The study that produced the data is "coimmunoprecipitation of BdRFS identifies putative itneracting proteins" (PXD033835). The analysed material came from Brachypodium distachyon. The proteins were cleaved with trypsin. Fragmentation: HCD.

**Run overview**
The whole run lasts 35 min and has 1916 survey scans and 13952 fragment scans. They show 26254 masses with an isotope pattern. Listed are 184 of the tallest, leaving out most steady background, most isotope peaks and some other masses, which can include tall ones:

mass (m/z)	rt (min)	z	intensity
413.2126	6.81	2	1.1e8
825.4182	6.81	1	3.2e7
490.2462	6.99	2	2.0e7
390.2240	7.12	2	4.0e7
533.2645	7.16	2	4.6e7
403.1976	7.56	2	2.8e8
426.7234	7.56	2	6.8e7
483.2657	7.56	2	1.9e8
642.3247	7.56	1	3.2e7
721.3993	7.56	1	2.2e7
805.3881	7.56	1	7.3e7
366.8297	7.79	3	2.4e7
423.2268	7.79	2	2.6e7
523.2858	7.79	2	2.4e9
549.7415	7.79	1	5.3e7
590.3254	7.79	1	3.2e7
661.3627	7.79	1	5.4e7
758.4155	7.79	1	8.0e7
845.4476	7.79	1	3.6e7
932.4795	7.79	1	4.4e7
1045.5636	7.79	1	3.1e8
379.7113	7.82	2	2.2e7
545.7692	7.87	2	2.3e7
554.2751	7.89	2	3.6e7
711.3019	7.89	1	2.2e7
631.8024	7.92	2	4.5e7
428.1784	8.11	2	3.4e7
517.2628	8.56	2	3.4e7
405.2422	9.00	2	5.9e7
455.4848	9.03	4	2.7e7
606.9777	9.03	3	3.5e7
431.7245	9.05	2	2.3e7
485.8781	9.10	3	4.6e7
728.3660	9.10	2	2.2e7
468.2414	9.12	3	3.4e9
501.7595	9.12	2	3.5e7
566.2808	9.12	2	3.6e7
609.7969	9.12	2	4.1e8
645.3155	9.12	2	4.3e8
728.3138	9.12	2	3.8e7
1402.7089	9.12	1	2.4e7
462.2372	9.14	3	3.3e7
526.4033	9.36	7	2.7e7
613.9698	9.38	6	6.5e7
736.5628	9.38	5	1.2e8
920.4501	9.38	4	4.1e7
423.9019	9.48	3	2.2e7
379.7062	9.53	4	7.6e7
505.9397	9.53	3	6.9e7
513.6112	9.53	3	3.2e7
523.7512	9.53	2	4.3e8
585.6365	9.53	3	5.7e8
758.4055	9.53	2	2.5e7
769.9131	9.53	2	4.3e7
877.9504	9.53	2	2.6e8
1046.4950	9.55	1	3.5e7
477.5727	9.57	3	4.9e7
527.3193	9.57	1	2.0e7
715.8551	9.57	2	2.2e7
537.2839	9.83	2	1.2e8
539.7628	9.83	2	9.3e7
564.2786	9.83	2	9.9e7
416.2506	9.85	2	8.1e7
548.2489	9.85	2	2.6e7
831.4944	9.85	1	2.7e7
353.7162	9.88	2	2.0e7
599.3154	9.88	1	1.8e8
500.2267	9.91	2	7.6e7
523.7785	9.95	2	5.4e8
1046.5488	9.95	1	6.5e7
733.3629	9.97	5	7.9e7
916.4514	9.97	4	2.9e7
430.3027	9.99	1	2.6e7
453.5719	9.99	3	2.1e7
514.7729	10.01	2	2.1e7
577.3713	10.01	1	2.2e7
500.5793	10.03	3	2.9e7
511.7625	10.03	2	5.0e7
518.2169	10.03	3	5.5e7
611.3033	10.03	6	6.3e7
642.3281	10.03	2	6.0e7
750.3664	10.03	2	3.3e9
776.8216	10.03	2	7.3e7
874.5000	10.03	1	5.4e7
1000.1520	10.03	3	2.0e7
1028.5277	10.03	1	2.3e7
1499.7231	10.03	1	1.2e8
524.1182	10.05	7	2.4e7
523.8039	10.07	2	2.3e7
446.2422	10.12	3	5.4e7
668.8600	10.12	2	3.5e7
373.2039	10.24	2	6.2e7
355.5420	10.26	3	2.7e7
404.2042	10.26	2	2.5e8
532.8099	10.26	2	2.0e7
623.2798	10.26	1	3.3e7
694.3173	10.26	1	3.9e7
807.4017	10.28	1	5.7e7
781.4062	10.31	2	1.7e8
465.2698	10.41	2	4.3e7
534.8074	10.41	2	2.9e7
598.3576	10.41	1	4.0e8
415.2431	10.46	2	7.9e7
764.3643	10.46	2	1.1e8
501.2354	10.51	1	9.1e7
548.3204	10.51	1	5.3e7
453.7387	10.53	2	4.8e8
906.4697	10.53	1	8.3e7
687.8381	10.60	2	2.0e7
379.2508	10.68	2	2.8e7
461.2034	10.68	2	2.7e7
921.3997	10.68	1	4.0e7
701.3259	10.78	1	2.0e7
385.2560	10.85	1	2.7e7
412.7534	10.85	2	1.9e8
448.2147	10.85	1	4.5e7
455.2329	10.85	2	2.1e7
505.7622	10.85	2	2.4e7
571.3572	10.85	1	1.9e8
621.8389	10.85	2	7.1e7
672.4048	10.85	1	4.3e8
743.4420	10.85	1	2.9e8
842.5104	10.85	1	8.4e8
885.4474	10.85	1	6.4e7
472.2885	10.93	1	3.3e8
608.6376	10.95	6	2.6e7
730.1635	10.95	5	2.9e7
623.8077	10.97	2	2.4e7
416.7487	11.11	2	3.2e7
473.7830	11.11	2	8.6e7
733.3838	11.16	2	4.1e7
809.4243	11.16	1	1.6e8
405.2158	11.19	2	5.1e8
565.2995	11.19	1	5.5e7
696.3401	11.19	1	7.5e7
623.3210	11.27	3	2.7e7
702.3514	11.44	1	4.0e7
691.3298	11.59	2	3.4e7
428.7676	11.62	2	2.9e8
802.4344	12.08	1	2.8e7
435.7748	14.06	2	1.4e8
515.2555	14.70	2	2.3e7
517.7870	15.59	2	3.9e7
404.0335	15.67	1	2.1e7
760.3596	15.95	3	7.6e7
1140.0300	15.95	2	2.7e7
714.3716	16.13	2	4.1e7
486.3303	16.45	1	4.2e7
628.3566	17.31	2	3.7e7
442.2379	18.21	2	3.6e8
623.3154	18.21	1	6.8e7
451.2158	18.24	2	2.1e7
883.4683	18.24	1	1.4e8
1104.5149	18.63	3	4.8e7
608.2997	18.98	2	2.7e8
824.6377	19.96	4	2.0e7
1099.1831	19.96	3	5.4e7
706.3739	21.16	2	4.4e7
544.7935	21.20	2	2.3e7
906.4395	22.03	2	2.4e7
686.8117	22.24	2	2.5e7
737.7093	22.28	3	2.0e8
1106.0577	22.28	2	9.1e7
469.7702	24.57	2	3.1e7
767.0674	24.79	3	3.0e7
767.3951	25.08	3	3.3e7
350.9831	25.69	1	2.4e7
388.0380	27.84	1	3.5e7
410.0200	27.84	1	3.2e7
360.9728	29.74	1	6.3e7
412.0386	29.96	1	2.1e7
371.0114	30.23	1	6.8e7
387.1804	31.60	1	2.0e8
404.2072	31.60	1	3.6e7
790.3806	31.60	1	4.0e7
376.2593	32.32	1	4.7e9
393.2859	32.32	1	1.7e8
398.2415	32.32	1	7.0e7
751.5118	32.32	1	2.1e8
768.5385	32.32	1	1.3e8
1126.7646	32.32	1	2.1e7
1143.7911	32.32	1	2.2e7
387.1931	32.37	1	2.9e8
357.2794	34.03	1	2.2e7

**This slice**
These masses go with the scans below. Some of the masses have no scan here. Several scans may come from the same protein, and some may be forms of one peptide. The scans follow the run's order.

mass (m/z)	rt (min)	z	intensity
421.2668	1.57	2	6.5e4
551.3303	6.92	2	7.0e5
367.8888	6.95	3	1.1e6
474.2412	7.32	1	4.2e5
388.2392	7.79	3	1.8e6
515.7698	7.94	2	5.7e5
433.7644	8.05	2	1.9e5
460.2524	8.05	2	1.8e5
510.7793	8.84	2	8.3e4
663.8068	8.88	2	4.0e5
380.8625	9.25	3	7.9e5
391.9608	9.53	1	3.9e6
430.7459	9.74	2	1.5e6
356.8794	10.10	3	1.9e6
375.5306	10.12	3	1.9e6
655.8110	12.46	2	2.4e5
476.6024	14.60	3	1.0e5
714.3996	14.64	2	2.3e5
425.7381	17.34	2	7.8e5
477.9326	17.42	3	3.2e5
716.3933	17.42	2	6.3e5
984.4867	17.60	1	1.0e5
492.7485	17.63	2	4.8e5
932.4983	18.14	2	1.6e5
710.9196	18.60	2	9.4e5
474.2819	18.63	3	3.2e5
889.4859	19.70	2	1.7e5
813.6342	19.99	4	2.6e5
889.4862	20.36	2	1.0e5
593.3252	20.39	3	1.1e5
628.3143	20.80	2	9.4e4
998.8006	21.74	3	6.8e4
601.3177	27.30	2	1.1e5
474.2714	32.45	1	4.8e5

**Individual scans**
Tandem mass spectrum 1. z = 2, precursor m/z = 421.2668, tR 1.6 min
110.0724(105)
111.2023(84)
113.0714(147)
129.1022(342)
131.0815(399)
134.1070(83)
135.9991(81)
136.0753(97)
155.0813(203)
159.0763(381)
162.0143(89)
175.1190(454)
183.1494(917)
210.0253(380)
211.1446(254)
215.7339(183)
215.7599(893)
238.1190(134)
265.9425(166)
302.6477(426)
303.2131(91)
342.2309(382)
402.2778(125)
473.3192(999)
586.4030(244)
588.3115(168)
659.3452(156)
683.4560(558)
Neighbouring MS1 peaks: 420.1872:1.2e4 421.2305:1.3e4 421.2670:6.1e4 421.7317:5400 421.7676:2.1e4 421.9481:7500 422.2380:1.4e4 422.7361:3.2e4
Match: GTPIAVKR
Probability: 99%
Matched peaks:
175.12  y_1
303.21  y_2
402.28  y_3
473.32  y_4
586.40  y_5
683.46  y_6
342.23  y_6^2
159.08  b_2
238.12  b_3-H2O
131.08  a_2
183.15  PI-CO internal
211.14  PI internal

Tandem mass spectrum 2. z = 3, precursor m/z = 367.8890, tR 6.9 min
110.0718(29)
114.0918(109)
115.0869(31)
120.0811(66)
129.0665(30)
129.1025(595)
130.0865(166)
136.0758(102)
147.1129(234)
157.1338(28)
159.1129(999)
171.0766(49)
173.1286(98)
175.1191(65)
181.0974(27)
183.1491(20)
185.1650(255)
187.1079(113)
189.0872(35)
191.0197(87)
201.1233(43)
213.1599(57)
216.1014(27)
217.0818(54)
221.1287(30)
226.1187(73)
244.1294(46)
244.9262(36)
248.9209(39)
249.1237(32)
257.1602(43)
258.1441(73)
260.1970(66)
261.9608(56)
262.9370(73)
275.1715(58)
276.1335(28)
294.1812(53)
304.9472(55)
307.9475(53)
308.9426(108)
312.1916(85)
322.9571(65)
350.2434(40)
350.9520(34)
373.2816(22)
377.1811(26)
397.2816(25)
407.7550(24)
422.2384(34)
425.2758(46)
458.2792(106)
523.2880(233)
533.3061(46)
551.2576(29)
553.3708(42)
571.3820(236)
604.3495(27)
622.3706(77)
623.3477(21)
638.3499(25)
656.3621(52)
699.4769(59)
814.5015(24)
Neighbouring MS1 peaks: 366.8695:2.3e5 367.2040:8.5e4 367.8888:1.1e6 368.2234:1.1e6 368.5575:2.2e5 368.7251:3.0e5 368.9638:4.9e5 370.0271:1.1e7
Match: SVTDKPTLIK
Probability: 99%
Matched peaks:
147.11  y_1
260.20  y_2
373.28  y_3
571.38  y_5
699.48  y_6
350.24  y_6^2
814.50  y_7
407.76  y_7^2
458.28  y_8^2
187.11  b_2
129.10  y_1-H2O
130.09  y_1-NH3
553.37  y_5-H2O
159.11  a_2
294.18  PTL-H2O internal
312.19  PTL internal
425.28  PTLI internal

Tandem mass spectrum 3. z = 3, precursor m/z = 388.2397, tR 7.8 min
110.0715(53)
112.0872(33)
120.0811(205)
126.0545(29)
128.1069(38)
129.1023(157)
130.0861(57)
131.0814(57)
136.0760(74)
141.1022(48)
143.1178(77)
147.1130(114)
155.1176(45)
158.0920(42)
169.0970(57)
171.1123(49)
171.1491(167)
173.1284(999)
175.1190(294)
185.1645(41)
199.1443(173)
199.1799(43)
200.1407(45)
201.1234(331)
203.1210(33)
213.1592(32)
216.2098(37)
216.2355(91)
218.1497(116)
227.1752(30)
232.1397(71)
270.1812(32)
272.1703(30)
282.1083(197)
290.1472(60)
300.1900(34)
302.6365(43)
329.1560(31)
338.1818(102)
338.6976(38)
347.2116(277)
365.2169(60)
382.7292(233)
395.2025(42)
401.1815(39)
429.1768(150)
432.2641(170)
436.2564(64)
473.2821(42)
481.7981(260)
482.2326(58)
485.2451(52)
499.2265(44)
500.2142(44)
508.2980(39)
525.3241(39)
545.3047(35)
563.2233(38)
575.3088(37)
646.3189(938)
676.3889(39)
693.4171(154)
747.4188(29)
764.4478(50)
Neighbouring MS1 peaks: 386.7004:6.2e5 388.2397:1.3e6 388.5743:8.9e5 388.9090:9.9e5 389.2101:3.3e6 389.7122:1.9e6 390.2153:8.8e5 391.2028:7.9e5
Match: SLVVAPAPRPR
Probability: 99%
Matched peaks:
175.12  y_1
272.17  y_2
525.32  y_4
693.42  y_6
347.21  y_6^2
764.45  y_7
382.73  y_7^2
432.26  y_8^2
481.80  y_9^2
201.12  b_2
300.19  b_3
158.09  y_1-NH3
508.30  y_4-NH3
676.39  y_6-NH3
338.70  y_6-NH3^2
747.42  y_7-NH3
473.28  y_9-NH3^2
173.13  a_2
141.10  AP-CO internal
143.12  VA-CO internal
169.10  AP internal
171.11  VA internal
171.15  VV-CO internal
185.16  LV-CO internal
199.14  VV internal
213.16  LV internal
270.18  VVA internal
112.09  imm R-NH3

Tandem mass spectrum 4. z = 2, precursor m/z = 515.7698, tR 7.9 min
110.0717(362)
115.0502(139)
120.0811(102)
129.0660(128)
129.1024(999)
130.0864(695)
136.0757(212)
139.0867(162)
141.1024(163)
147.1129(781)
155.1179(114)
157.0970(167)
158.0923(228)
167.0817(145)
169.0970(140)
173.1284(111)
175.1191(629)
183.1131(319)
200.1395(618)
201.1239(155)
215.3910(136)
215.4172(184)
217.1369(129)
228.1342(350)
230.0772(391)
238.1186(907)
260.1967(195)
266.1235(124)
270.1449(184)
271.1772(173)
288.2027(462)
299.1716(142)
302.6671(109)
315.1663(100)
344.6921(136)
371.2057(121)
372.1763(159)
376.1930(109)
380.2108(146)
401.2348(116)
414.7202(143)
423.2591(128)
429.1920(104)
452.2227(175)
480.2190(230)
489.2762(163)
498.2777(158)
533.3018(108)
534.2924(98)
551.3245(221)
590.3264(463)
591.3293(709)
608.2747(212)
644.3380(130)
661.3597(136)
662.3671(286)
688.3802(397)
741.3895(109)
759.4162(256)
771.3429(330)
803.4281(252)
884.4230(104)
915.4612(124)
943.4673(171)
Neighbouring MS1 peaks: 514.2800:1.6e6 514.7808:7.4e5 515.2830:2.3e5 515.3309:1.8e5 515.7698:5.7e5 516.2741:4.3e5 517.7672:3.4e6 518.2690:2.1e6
Match: GGDLHQYLK
Probability: 99%
Matched peaks:
147.11  y_1
260.20  y_2
423.26  y_3
551.32  y_4
688.38  y_5
344.69  y_5^2
401.23  y_6^2
115.05  b_2
230.08  b_3
480.22  b_5
608.27  b_6
771.34  b_7
884.42  b_8
129.10  y_1-H2O
130.09  y_1-NH3
534.29  y_4-NH3
452.22  a_5
110.07  imm H
136.08  imm Y

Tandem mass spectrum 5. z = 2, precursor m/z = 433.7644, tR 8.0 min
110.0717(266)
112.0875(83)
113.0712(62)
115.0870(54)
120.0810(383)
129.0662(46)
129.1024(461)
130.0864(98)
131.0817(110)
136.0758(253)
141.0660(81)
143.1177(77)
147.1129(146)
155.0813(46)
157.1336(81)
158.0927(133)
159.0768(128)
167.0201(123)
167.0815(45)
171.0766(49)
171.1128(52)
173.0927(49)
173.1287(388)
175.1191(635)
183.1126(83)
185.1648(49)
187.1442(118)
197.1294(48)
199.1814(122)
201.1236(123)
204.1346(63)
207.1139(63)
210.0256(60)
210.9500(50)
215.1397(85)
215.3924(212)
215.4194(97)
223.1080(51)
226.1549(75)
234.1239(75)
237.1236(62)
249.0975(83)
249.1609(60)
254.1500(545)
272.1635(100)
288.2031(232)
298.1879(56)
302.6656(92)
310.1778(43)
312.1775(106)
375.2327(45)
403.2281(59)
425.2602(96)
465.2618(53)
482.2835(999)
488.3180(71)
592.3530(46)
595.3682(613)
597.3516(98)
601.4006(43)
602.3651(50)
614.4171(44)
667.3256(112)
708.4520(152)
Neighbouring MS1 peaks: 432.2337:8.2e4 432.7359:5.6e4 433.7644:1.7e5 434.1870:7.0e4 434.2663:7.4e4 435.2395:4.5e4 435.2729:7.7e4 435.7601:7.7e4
Match: GTLLGLHR
Probability: 95%
Matched peaks:
175.12  y_1
312.18  y_2
425.26  y_3
482.28  y_4
595.37  y_5
298.19  y_5^2
708.45  y_6
159.08  b_2
272.16  b_3
158.09  y_1-NH3
465.26  y_4-NH3
141.07  b_2-H2O
254.15  b_3-H2O
131.08  a_2
143.12  LG-CO internal
171.11  LG internal
187.14  TL-CO internal
197.13  TL-H2O internal
215.14  TL internal
110.07  imm H
112.09  imm R-NH3

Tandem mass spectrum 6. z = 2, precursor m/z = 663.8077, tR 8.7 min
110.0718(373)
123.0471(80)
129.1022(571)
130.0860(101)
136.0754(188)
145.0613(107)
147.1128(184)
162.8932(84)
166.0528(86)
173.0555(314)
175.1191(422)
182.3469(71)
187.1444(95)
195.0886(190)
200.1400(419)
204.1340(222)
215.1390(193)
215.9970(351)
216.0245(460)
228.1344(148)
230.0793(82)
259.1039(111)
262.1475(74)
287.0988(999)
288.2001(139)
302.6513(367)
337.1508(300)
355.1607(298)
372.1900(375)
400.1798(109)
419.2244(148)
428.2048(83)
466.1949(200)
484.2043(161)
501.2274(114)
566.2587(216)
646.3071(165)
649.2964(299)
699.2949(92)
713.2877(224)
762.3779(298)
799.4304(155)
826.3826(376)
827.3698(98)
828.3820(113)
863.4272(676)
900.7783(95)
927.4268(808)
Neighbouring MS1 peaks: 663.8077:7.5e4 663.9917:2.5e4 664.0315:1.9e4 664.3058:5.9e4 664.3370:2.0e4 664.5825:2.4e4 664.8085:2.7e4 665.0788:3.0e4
Match: GDNITLM[Oxidation]M[Oxidation]NTGK
Probability: 99%
Matched peaks:
147.11  y_1
204.13  y_2
419.22  y_4
566.26  y_5
713.29  y_6
826.38  y_7
927.43  y_8
173.06  b_2
287.10  b_3
400.18  b_4
501.23  b_5
129.10  y_1-H2O
130.09  y_1-NH3
649.30  y_6-CH4SO
762.38  y_7-CH4SO
863.43  y_8-CH4SO
484.20  b_5-NH3
145.06  a_2
259.10  a_3
372.19  a_4

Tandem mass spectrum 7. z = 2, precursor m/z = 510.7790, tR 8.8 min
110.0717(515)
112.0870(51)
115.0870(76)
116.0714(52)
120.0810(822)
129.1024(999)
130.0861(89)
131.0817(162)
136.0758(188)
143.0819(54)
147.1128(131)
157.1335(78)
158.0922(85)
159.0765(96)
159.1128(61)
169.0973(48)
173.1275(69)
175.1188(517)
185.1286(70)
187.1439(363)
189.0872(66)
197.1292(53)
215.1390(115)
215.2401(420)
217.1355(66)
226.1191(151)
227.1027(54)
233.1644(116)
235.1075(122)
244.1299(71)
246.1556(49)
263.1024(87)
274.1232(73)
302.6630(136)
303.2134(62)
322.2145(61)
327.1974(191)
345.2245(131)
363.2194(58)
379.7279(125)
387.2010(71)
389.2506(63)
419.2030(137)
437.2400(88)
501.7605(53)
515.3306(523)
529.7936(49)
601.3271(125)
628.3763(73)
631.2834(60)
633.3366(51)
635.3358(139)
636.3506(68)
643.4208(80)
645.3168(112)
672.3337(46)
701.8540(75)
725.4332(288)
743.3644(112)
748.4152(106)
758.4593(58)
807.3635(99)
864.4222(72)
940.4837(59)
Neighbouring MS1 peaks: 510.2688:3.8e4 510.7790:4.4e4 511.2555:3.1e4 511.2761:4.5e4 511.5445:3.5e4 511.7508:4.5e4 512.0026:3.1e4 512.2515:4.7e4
Match: FDDKGLVAR
Probability: 99%
Matched peaks:
175.12  y_1
246.16  y_2
345.22  y_3
515.33  y_5
643.42  y_6
322.21  y_6^2
758.46  y_7
379.73  y_7^2
437.24  y_8^2
263.10  b_2
158.09  y_1-NH3
235.11  a_2
112.09  imm R-NH3
120.08  imm F

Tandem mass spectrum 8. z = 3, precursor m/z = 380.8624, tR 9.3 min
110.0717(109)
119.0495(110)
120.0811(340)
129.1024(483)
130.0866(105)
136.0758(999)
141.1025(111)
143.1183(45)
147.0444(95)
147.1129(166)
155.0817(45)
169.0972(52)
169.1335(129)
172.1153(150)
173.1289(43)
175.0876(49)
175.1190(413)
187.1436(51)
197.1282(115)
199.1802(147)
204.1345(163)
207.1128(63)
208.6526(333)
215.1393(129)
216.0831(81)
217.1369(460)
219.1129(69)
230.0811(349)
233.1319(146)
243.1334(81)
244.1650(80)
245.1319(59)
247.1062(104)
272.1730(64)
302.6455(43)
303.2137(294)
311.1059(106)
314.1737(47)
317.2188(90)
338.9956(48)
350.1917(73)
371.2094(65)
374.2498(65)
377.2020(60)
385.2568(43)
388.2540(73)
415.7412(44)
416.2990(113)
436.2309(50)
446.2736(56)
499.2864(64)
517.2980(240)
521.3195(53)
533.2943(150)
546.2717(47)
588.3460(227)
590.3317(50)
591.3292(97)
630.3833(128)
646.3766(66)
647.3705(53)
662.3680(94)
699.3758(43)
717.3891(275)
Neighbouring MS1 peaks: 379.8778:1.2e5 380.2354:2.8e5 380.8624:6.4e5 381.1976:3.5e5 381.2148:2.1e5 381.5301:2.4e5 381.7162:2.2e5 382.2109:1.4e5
Match: YM[Oxidation]IEGDLKR
Probability: 99%
Matched peaks:
175.12  y_1
303.21  y_2
416.30  y_3
208.65  y_3^2
588.35  y_5
717.39  y_6
415.74  y_7^2
311.11  b_2
699.38  y_6-H2O
350.19  y_6-H2O^2
247.11  b_2-CH4SO
136.08  imm Y

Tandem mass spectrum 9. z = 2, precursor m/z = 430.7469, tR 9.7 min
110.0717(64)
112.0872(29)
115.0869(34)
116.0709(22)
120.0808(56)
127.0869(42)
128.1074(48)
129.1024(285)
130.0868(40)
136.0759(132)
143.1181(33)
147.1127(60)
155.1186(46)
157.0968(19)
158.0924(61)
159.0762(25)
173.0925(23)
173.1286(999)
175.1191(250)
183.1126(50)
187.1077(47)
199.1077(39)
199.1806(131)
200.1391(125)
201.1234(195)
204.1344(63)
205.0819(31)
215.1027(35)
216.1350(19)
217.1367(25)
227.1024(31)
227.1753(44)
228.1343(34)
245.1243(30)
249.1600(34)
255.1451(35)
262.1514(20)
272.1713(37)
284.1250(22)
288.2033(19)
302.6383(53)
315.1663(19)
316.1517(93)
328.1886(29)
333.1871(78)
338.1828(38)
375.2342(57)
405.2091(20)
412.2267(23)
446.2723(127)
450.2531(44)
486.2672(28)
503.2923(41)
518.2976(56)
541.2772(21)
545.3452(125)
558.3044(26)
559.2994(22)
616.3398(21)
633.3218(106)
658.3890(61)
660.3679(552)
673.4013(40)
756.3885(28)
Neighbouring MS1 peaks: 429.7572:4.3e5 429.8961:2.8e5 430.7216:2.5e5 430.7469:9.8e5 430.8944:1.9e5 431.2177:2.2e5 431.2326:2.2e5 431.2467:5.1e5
Match: TVDVLASR
Probability: 99%
Matched peaks:
175.12  y_1
262.15  y_2
333.19  y_3
446.27  y_4
545.35  y_5
660.37  y_6
201.12  b_2
316.15  b_3
158.09  y_1-NH3
245.12  y_2-NH3
183.11  b_2-H2O
173.13  a_2
159.08  AS internal
187.11  VD-CO internal
215.10  VD internal
328.19  DVL internal
112.09  imm R-NH3

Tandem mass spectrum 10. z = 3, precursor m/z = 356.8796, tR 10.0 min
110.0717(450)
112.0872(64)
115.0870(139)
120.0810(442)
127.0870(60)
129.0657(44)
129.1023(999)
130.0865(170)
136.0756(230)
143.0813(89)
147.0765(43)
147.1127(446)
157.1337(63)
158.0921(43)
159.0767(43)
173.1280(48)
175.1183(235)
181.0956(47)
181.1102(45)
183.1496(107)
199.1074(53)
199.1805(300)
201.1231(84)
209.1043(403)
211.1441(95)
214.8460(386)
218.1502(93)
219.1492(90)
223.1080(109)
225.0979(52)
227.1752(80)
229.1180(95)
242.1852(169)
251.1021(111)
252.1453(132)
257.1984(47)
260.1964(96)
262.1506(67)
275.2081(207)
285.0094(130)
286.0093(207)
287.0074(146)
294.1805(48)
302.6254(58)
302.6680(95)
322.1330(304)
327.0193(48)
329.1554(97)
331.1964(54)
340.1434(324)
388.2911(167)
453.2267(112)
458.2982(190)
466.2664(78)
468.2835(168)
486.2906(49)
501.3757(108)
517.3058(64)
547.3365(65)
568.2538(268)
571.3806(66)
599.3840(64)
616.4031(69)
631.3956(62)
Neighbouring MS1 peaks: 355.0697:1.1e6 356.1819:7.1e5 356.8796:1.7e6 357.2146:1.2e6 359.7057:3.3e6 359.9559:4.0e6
Match: HAMIDLLKK
Probability: 99%
Matched peaks:
147.11  y_1
275.21  y_2
388.29  y_3
501.38  y_4
616.40  y_5
209.10  b_2
340.14  b_3
453.23  b_4
568.25  b_5
129.10  y_1-H2O
130.09  y_1-NH3
257.20  y_2-H2O
322.13  b_3-H2O
181.11  a_2
110.07  imm H

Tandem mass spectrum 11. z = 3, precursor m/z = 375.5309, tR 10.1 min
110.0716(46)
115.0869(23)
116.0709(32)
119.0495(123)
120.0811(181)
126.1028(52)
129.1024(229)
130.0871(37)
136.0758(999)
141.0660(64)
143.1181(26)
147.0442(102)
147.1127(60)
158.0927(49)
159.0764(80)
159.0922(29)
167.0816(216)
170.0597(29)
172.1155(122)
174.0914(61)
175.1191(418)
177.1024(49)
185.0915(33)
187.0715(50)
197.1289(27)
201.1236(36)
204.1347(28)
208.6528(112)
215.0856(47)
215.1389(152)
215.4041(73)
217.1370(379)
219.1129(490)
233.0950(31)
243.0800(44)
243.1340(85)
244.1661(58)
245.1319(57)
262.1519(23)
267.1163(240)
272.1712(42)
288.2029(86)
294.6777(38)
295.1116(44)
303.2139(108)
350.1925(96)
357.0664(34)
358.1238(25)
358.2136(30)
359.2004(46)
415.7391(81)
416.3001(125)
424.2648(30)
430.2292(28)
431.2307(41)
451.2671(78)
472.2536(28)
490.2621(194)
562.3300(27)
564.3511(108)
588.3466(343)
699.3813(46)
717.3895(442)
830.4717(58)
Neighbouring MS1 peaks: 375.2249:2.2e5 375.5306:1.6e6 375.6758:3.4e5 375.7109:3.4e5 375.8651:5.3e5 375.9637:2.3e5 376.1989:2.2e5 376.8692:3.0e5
Against scan 8, the neutral mass is about 15.99 Da lighter. Shared peaks include scan 8's y_1, y_2, y_3, y_3^2, y_5, y_6 and y_7^2. Shifted by that mass: that scan's b_2 to 295.11.
Match: YMIEGDLKR
Probability: 99%
Matched peaks:
175.12  y_1
303.21  y_2
416.30  y_3
208.65  y_3^2
588.35  y_5
294.68  y_5^2
717.39  y_6
359.20  y_6^2
830.47  y_7
415.74  y_7^2
295.11  b_2
158.09  y_1-NH3
699.38  y_6-H2O
350.19  y_6-H2O^2
472.25  y_8-H2O^2
267.12  a_2
159.08  EG-CO internal
187.07  EG internal
215.14  IE-CO internal
217.14  MI-CO internal
243.13  IE internal
245.13  MI internal
136.08  imm Y

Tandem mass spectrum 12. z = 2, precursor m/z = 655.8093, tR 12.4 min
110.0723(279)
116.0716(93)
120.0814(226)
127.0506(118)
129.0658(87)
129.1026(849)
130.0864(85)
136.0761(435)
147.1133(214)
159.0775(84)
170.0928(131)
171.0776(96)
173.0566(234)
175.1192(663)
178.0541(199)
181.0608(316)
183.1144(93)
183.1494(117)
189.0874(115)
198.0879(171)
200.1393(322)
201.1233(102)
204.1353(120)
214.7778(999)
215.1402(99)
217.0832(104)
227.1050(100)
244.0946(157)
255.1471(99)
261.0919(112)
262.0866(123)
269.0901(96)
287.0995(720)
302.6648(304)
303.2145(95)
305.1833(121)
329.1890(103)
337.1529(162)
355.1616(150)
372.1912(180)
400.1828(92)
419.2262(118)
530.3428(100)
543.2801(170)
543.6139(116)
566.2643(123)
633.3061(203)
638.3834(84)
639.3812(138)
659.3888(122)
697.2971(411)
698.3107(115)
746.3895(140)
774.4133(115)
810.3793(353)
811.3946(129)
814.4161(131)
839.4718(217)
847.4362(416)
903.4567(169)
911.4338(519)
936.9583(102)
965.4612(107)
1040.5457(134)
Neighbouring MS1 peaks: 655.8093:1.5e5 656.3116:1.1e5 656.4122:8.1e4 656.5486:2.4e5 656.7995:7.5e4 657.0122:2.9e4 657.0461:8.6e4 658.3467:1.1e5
Against scan 6, this peptide measures about 16.00 Da lighter. Shared peaks include that scan's b_2, b_3, b_4, y_1, y_2, y_4 and y_5. Moved by the same mass: scan 6's y_6 to 697.30, y_7 to 810.38, y_8 to 911.43.
Match: GDNITLMM[Oxidation]NTGK
Probability: 95%
Matched peaks:
147.11  y_1
204.14  y_2
305.18  y_3
419.23  y_4
566.26  y_5
697.30  y_6
810.38  y_7
911.43  y_8
173.06  b_2
287.10  b_3
400.18  b_4
129.10  y_1-H2O
130.09  y_1-NH3
633.31  y_6-CH4SO
746.39  y_7-CH4SO
847.44  y_8-CH4SO
269.09  b_3-H2O
372.19  a_4

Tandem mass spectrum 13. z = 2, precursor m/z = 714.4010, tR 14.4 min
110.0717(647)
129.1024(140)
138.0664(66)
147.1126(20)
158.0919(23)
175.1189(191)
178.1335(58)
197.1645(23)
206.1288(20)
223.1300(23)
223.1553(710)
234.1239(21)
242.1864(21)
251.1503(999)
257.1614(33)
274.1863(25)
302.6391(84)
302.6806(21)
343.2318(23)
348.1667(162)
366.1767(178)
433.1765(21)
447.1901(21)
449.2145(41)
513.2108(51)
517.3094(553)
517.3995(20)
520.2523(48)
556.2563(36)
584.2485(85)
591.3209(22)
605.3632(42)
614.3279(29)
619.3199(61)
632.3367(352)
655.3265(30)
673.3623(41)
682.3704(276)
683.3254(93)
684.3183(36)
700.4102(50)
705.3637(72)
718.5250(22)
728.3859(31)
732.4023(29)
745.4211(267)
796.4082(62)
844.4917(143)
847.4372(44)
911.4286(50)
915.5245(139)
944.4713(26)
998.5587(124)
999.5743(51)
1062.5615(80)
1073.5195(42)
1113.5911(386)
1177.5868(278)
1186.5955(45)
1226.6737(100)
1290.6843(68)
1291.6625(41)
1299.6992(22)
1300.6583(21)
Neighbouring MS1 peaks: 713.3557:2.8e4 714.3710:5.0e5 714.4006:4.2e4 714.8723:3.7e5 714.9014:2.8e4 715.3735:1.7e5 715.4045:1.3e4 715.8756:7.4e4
Match: KLLEEDGALVNAR
Probability: 90%
Matched peaks:
175.12  y_1
700.41  y_7
944.47  y_9
1073.52  y_10
1186.60  y_11
1299.70  y_12
242.19  b_2
728.39  b_6
158.09  y_1-NH3
Probably mixed in: HLDM[Oxidation]AVLDGSVVR (2+), giving b_2 251.15, y_2 274.19, b_3 366.18, b_4 513.21, y_5 517.31, b_5 584.25, y_6 632.34, y_7 745.42, y_8 844.49, b_8 911.43, y_9 915.52, y_10 1062.56, y_11 1177.59

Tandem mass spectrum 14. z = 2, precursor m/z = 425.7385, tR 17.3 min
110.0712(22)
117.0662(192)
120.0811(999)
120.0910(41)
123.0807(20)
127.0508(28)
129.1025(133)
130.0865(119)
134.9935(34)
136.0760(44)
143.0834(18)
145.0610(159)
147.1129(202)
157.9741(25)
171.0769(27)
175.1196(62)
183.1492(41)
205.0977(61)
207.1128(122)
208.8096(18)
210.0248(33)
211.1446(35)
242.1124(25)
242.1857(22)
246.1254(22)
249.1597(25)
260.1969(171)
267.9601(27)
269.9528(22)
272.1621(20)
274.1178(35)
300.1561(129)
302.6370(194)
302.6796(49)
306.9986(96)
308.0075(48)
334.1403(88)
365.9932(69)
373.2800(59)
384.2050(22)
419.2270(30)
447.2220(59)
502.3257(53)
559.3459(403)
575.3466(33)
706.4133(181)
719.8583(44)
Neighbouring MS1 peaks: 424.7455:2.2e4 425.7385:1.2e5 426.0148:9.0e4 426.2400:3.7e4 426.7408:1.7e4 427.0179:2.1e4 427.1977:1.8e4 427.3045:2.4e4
Match: GSFGEILK
Probability: 99%
Matched peaks:
147.11  y_1
260.20  y_2
373.28  y_3
502.33  y_4
559.35  y_5
706.41  y_6
145.06  b_2
129.10  y_1-H2O
130.09  y_1-NH3
242.19  y_2-H2O
127.05  b_2-H2O
274.12  b_3-H2O
117.07  a_2
205.10  FG internal
300.16  GEI internal
334.14  FGE internal
447.22  FGEI internal
120.08  imm F

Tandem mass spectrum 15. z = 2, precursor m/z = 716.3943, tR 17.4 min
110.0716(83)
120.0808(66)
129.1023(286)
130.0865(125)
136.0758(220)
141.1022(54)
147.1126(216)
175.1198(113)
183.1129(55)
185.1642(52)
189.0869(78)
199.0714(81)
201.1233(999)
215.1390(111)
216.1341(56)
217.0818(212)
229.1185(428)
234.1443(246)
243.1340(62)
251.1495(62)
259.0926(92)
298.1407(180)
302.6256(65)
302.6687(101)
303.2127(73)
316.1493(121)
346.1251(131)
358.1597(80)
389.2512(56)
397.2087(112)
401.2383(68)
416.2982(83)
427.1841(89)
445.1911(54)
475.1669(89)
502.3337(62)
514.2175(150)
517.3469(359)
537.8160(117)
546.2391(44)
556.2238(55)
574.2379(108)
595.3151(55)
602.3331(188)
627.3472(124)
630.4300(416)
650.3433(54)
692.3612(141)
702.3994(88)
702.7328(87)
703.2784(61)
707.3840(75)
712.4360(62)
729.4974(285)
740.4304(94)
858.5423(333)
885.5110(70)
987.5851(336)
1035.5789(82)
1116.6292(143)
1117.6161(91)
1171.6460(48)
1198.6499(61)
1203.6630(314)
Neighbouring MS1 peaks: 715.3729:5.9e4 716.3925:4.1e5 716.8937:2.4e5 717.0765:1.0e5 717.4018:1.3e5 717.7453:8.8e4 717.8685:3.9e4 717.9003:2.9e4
Match: DLSEEEVITLRK
Probability: 99%
Matched peaks:
147.11  y_1
303.21  y_2
416.30  y_3
517.35  y_4
630.43  y_5
729.50  y_6
858.54  y_7
987.59  y_8
1116.63  y_9
1203.66  y_10
602.33  y_10^2
229.12  b_2
316.15  b_3
445.19  b_4
574.24  b_5
703.28  b_6
129.10  y_1-H2O
130.09  y_1-NH3
298.14  b_3-H2O
427.18  b_4-H2O
556.22  b_5-H2O
201.12  a_2
546.24  a_5
707.38  p-H2O^2
189.09  SE-CO internal
199.07  SE-H2O internal
215.14  IT internal
217.08  SE internal
259.09  EE internal
346.13  SEE internal
475.17  SEEE internal
Probably mixed in: LEDLRIPPTYSK (2+), giving y_2 234.14, b_2 243.13, b_3 358.16, y_3 397.21, b_5 627.35, y_6 692.36, b_6 740.43, b_9 1035.58, b_10 1198.65

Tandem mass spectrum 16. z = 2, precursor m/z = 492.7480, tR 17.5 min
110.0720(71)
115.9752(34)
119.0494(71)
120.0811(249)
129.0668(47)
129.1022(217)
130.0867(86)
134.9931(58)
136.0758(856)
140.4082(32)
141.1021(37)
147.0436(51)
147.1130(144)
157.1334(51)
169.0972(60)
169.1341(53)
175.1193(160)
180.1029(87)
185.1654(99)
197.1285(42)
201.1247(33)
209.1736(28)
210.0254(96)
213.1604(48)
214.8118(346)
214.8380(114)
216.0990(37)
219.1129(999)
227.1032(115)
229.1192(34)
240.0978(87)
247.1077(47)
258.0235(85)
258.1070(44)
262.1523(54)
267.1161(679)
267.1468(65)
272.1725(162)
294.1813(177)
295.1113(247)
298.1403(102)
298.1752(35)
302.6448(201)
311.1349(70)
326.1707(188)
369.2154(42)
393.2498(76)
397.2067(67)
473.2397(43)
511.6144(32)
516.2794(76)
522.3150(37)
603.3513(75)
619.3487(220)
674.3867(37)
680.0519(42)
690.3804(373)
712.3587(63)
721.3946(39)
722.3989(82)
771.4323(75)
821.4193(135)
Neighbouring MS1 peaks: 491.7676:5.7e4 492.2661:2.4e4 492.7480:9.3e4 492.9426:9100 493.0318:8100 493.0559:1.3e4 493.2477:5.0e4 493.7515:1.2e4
Match: YMAPEVFK
Probability: 99%
Matched peaks:
147.11  y_1
294.18  y_2
393.25  y_3
619.35  y_5
690.38  y_6
821.42  y_7
295.11  b_2
129.10  y_1-H2O
130.09  y_1-NH3
267.12  a_2
298.14  APE internal
326.17  PEV internal
397.21  APEV internal
473.24  PEVF internal
120.08  imm F
136.08  imm Y

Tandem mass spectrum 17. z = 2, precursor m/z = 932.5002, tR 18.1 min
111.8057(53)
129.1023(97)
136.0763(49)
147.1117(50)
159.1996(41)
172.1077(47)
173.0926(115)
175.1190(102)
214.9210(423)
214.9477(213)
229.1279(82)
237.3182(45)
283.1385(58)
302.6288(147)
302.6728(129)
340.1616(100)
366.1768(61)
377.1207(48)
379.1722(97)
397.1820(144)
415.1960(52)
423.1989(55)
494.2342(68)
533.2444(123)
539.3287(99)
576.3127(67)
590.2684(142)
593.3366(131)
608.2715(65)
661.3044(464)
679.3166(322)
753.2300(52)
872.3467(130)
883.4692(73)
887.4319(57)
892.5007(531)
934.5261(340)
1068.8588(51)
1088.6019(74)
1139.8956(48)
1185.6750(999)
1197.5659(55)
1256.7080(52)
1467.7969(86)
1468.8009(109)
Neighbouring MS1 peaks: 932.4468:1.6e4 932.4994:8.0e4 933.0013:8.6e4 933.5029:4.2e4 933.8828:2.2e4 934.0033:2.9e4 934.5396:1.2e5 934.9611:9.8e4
Match: AGGPGGPGGAPPVPGAGAPAPRV
Probability: 90%
Matched peaks:
539.33  y_5
892.50  y_10
1088.60  y_12
1185.68  y_13
593.34  y_13^2
1256.71  y_14
1467.80  y_17
283.14  b_4
340.16  b_5
397.18  b_6
494.23  b_7
608.27  b_9
679.32  b_10
379.17  b_6-H2O
533.24  b_8-H2O
590.27  b_9-H2O
661.30  b_10-H2O
366.18  PGGPG internal
423.20  PGGPGG internal
1468.80  y_17+i

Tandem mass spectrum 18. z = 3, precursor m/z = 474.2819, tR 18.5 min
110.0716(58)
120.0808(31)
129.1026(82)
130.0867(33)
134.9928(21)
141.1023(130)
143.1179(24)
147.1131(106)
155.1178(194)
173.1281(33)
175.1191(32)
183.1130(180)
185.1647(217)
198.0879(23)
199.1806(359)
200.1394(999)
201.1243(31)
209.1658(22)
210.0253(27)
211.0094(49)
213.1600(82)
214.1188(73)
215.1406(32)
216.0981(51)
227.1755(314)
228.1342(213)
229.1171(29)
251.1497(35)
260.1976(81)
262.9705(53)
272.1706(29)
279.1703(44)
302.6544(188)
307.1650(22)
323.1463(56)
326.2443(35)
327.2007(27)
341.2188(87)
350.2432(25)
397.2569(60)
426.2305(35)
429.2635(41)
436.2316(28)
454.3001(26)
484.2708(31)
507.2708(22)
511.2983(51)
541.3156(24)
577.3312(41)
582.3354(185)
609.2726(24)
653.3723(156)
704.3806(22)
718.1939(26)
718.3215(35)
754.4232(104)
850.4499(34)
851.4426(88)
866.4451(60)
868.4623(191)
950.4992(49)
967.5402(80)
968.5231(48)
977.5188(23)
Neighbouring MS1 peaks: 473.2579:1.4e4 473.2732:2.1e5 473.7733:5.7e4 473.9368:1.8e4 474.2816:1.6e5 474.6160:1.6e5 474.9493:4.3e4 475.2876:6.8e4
Match: NILLVNTAANHLK
Probability: 99%
Matched peaks:
147.11  y_1
260.20  y_2
397.26  y_3
511.30  y_4
582.34  y_5
653.37  y_6
754.42  y_7
868.46  y_8
967.54  y_9
484.27  y_9^2
228.13  b_2
341.22  b_3
454.30  b_4
129.10  y_1-H2O
130.09  y_1-NH3
850.45  y_8-H2O
851.44  y_8-NH3
950.50  y_9-NH3
200.14  a_2
185.16  LV-CO internal
198.09  NT-H2O internal
199.18  IL-CO internal
213.16  LV internal
214.12  VN internal
216.10  NT internal
227.18  IL internal
251.15  HL internal
323.15  ANH internal
326.24  LLV internal
327.20  LVN internal
436.23  ANHL internal
110.07  imm H

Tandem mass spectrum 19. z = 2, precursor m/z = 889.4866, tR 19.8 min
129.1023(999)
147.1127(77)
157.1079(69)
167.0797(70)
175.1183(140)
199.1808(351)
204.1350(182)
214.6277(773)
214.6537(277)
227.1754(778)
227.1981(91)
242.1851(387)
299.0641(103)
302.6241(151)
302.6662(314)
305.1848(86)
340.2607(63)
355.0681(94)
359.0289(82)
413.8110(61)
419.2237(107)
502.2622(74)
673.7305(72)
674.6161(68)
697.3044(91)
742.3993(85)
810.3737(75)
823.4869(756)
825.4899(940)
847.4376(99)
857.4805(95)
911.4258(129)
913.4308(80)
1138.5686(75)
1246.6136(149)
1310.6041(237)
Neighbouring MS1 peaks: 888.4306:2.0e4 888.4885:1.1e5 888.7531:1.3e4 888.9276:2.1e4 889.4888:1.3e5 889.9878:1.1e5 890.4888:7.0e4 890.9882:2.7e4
Compared with scan 6, the neutral mass is about 451.36 Da heavier. The peaks in common include scan 6's y_1, y_2 and y_4.
Match: ILLKGDNITLM[Oxidation]MNTGK
Probability: 50%
Also possible: ILLKGDNITLMM[Oxidation]NTGK (prob. 50%)
These differ only in where the modification sits.
Matched peaks (first sequence):
147.11  y_1
204.14  y_2
305.18  y_3
419.22  y_4
697.30  y_6
810.37  y_7
911.43  y_8
1138.57  y_10
1310.60  y_12
227.18  b_2
340.26  b_3
129.10  y_1-H2O
847.44  y_8-CH4SO
1246.61  y_12-CH4SO
199.18  a_2
857.48  p-CH4SO^2

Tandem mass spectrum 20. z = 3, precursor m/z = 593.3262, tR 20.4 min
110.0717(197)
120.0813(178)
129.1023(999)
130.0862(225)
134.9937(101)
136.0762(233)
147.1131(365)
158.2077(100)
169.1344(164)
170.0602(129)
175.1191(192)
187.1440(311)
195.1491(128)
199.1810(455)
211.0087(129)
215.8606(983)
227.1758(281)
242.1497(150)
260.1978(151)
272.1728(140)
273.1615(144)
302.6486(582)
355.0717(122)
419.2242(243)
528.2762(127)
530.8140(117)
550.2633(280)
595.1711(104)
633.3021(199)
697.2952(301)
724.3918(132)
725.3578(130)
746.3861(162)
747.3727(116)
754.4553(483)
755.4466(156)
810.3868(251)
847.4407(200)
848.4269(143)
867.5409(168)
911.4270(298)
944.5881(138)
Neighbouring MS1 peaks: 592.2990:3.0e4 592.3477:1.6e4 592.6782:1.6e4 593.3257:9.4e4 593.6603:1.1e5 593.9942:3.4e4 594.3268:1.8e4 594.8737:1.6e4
Compared with scan 12, the neutral mass is about 467.35 Da heavier. The peaks in common include scan 12's y_1, y_4, y_6, y_7 and y_8. Moved by the same mass: that scan's b_3 to 754.46 (b_7 here), b_4 to 867.54 (b_8 here).
Match: ILLKGDNITLM[Oxidation]MNTGK
Probability: 90%
Also possible: ILLKGDNITLMM[Oxidation]NTGK (prob. 10%)
These differ only in where the modification sits.
Matched peaks (first sequence):
147.11  y_1
419.22  y_4
550.26  y_5
697.30  y_6
810.39  y_7
911.43  y_8
227.18  b_2
754.46  b_7
867.54  b_8
129.10  y_1-H2O
130.09  y_1-NH3
633.30  y_6-CH4SO
746.39  y_7-CH4SO
847.44  y_8-CH4SO
199.18  a_2

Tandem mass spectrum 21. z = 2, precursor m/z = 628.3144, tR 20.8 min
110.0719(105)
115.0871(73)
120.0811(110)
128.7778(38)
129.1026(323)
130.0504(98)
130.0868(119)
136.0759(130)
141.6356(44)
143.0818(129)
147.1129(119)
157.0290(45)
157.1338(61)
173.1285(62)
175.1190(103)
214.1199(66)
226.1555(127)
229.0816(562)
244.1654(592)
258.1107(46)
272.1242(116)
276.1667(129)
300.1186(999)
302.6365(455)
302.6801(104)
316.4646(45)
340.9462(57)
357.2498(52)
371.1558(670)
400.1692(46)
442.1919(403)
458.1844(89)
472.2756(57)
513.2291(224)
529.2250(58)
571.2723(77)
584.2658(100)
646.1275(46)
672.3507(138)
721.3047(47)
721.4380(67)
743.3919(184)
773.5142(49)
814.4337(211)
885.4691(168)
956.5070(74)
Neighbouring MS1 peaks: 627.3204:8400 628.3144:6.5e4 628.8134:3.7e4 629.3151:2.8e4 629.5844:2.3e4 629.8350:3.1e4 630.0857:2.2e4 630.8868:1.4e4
Match: [Acetyl]-GEAAAAAAEDIPK
Probability: 99%
Matched peaks:
147.11  y_1
244.17  y_2
357.25  y_3
472.28  y_4
672.35  y_6
743.39  y_7
814.43  y_8
885.47  y_9
956.51  y_10
229.08  b_2
300.12  b_3
371.16  b_4
442.19  b_5
513.23  b_6
584.27  b_7
129.10  y_1-H2O
130.09  y_1-NH3
226.16  y_2-H2O
272.12  a_3
115.09  AA-CO internal
143.08  AA internal
214.12  AAA internal

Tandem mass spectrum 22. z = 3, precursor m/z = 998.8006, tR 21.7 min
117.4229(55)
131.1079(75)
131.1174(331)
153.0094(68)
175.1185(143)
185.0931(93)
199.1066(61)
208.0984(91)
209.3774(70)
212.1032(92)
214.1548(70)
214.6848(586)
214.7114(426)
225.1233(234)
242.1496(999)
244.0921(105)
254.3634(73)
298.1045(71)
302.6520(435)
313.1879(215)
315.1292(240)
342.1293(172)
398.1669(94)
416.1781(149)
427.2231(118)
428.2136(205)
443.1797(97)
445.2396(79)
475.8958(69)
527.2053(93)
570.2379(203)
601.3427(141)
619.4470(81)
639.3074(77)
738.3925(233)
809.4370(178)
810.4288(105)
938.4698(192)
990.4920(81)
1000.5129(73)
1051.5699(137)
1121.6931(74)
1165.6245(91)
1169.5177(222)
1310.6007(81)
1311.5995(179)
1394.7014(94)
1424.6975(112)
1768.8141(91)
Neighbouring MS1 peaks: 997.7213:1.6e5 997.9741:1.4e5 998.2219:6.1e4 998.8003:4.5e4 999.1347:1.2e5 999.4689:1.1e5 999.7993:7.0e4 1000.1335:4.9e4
Match: no peptide assigned

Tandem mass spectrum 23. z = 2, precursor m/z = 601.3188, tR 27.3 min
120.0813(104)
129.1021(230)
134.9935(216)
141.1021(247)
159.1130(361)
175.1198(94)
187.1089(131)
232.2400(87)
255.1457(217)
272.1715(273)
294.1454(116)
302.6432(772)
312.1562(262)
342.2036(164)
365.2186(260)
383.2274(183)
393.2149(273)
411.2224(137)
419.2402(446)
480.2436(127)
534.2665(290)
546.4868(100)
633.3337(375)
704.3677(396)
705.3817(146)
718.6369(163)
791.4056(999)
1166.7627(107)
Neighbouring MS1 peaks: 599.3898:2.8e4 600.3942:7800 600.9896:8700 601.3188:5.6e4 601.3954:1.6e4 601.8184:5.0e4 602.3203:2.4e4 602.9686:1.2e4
Match: [Gln->pyro-Glu]-QLSVSAVDFPR
Probability: 99%
Matched peaks:
175.12  y_1
272.17  y_2
419.24  y_3
534.27  y_4
633.33  y_5
704.37  y_6
791.41  y_7
312.16  b_3
411.22  b_4
255.15  y_2-NH3
294.15  b_3-H2O
393.21  b_4-H2O
480.24  b_5-H2O
383.23  a_4
159.11  SV-CO internal
187.11  SV internal
120.08  imm F

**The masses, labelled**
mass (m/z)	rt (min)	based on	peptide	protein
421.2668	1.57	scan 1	GTPIAVKR	non-specific serine/threonine protein kinase (I1GS06)
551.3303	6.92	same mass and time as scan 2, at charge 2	SVTDKPTLIK	transketolase (I1H1V5)
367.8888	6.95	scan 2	SVTDKPTLIK	transketolase (I1H1V5)
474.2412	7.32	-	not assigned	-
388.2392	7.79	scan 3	SLVVAPAPRPR	carotenoid 9,10-dioxygenase (A0A2K2CJP5)
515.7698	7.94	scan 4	GGDLHQYLK	non-specific serine/threonine protein kinase (I1GS06)
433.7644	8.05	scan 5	GTLLGLHR	PCI domain-containing protein (I1ISC9)
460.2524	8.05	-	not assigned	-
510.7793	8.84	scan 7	FDDKGLVAR	non-specific serine/threonine protein kinase (I1GS06)
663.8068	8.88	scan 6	GDNITLM[Oxidation]M[Oxidation]NTGK	Small nuclear ribonucleoprotein E (I1HWR8)
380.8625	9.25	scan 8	YM[Oxidation]IEGDLKR	30S ribosomal protein S13, chloroplastic (I1GP27)
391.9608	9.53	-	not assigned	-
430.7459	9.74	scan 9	TVDVLASR	PCI domain-containing protein (I1ISC9)
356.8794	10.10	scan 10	HAMIDLLKK	non-specific serine/threonine protein kinase (I1GS06)
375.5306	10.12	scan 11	YMIEGDLKR	30S ribosomal protein S13, chloroplastic (I1GP27)
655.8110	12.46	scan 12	GDNITLMM[Oxidation]NTGK	Small nuclear ribonucleoprotein E (I1HWR8)
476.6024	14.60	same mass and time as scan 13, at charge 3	KLLEEDGALVNAR	non-specific serine/threonine protein kinase (I1GS06)
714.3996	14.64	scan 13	KLLEEDGALVNAR	non-specific serine/threonine protein kinase (I1GS06)
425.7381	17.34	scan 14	GSFGEILK	non-specific serine/threonine protein kinase (I1GS06)
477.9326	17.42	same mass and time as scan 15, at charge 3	DLSEEEVITLRK	30S ribosomal protein S13, chloroplastic (I1GP27)
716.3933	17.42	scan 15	DLSEEEVITLRK	30S ribosomal protein S13, chloroplastic (I1GP27)
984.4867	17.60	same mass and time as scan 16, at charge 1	YMAPEVFK	non-specific serine/threonine protein kinase (I1GS06)
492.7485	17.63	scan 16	YMAPEVFK	non-specific serine/threonine protein kinase (I1GS06)
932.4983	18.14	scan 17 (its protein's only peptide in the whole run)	AGGPGGPGGAPPVPGAGAPAPRV	40S ribosomal protein S26 (I1GLN7) (rests on one peptide)
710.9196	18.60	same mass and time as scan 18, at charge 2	NILLVNTAANHLK	non-specific serine/threonine protein kinase (I1GS06)
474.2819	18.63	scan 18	NILLVNTAANHLK	non-specific serine/threonine protein kinase (I1GS06)
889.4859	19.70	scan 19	ILLKGDNITLM[Oxidation]MNTGK (site uncertain)	Small nuclear ribonucleoprotein E (I1HWR8)
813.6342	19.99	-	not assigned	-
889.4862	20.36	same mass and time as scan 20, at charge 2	ILLKGDNITLM[Oxidation]MNTGK (site uncertain)	Small nuclear ribonucleoprotein E (I1HWR8)
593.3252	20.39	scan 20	ILLKGDNITLM[Oxidation]MNTGK (site uncertain)	Small nuclear ribonucleoprotein E (I1HWR8)
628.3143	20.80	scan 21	[Acetyl]-GEAAAAAAEDIPK	carotenoid 9,10-dioxygenase (A0A2K2CJP5)
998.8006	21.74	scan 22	not assigned	-
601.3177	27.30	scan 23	[Gln->pyro-Glu]-QLSVSAVDFPR	carotenoid 9,10-dioxygenase (A0A2K2CJP5)
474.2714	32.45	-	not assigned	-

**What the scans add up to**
- Scans 1, 4, 7, 10, 13, 14, 16 and 18: 8 peptides of non-specific serine/threonine protein kinase (LOC100830800, I1GS06). These scans cover residues 32-40, 58-70, 120-128, 174-181, 186-193, 245-253, 293-305 and 335-342 of its 442 residues.
- Scans 3, 21 and 23: 3 peptides of carotenoid 9,10-dioxygenase (BRADI_4g00330v3, A0A2K2CJP5). These scans cover residues 2-25 and 416-426 of its 564 residues.
- Scans 5 and 9: 2 peptides of PCI domain-containing protein (LOC100838341, I1ISC9). These scans cover residues 165-172 and 192-199 of its 497 residues.
- Scans 6, 12, 19 and 20: 2 peptides of Small nuclear ribonucleoprotein E (LOC100836785, I1HWR8). These scans cover residues 73-88 of its 88 residues.
- Scans 8, 11 and 15: 2 peptides of 30S ribosomal protein S13, chloroplastic (LOC100833335, I1GP27). These scans cover residues 91-102 and 107-115 of its 171 residues.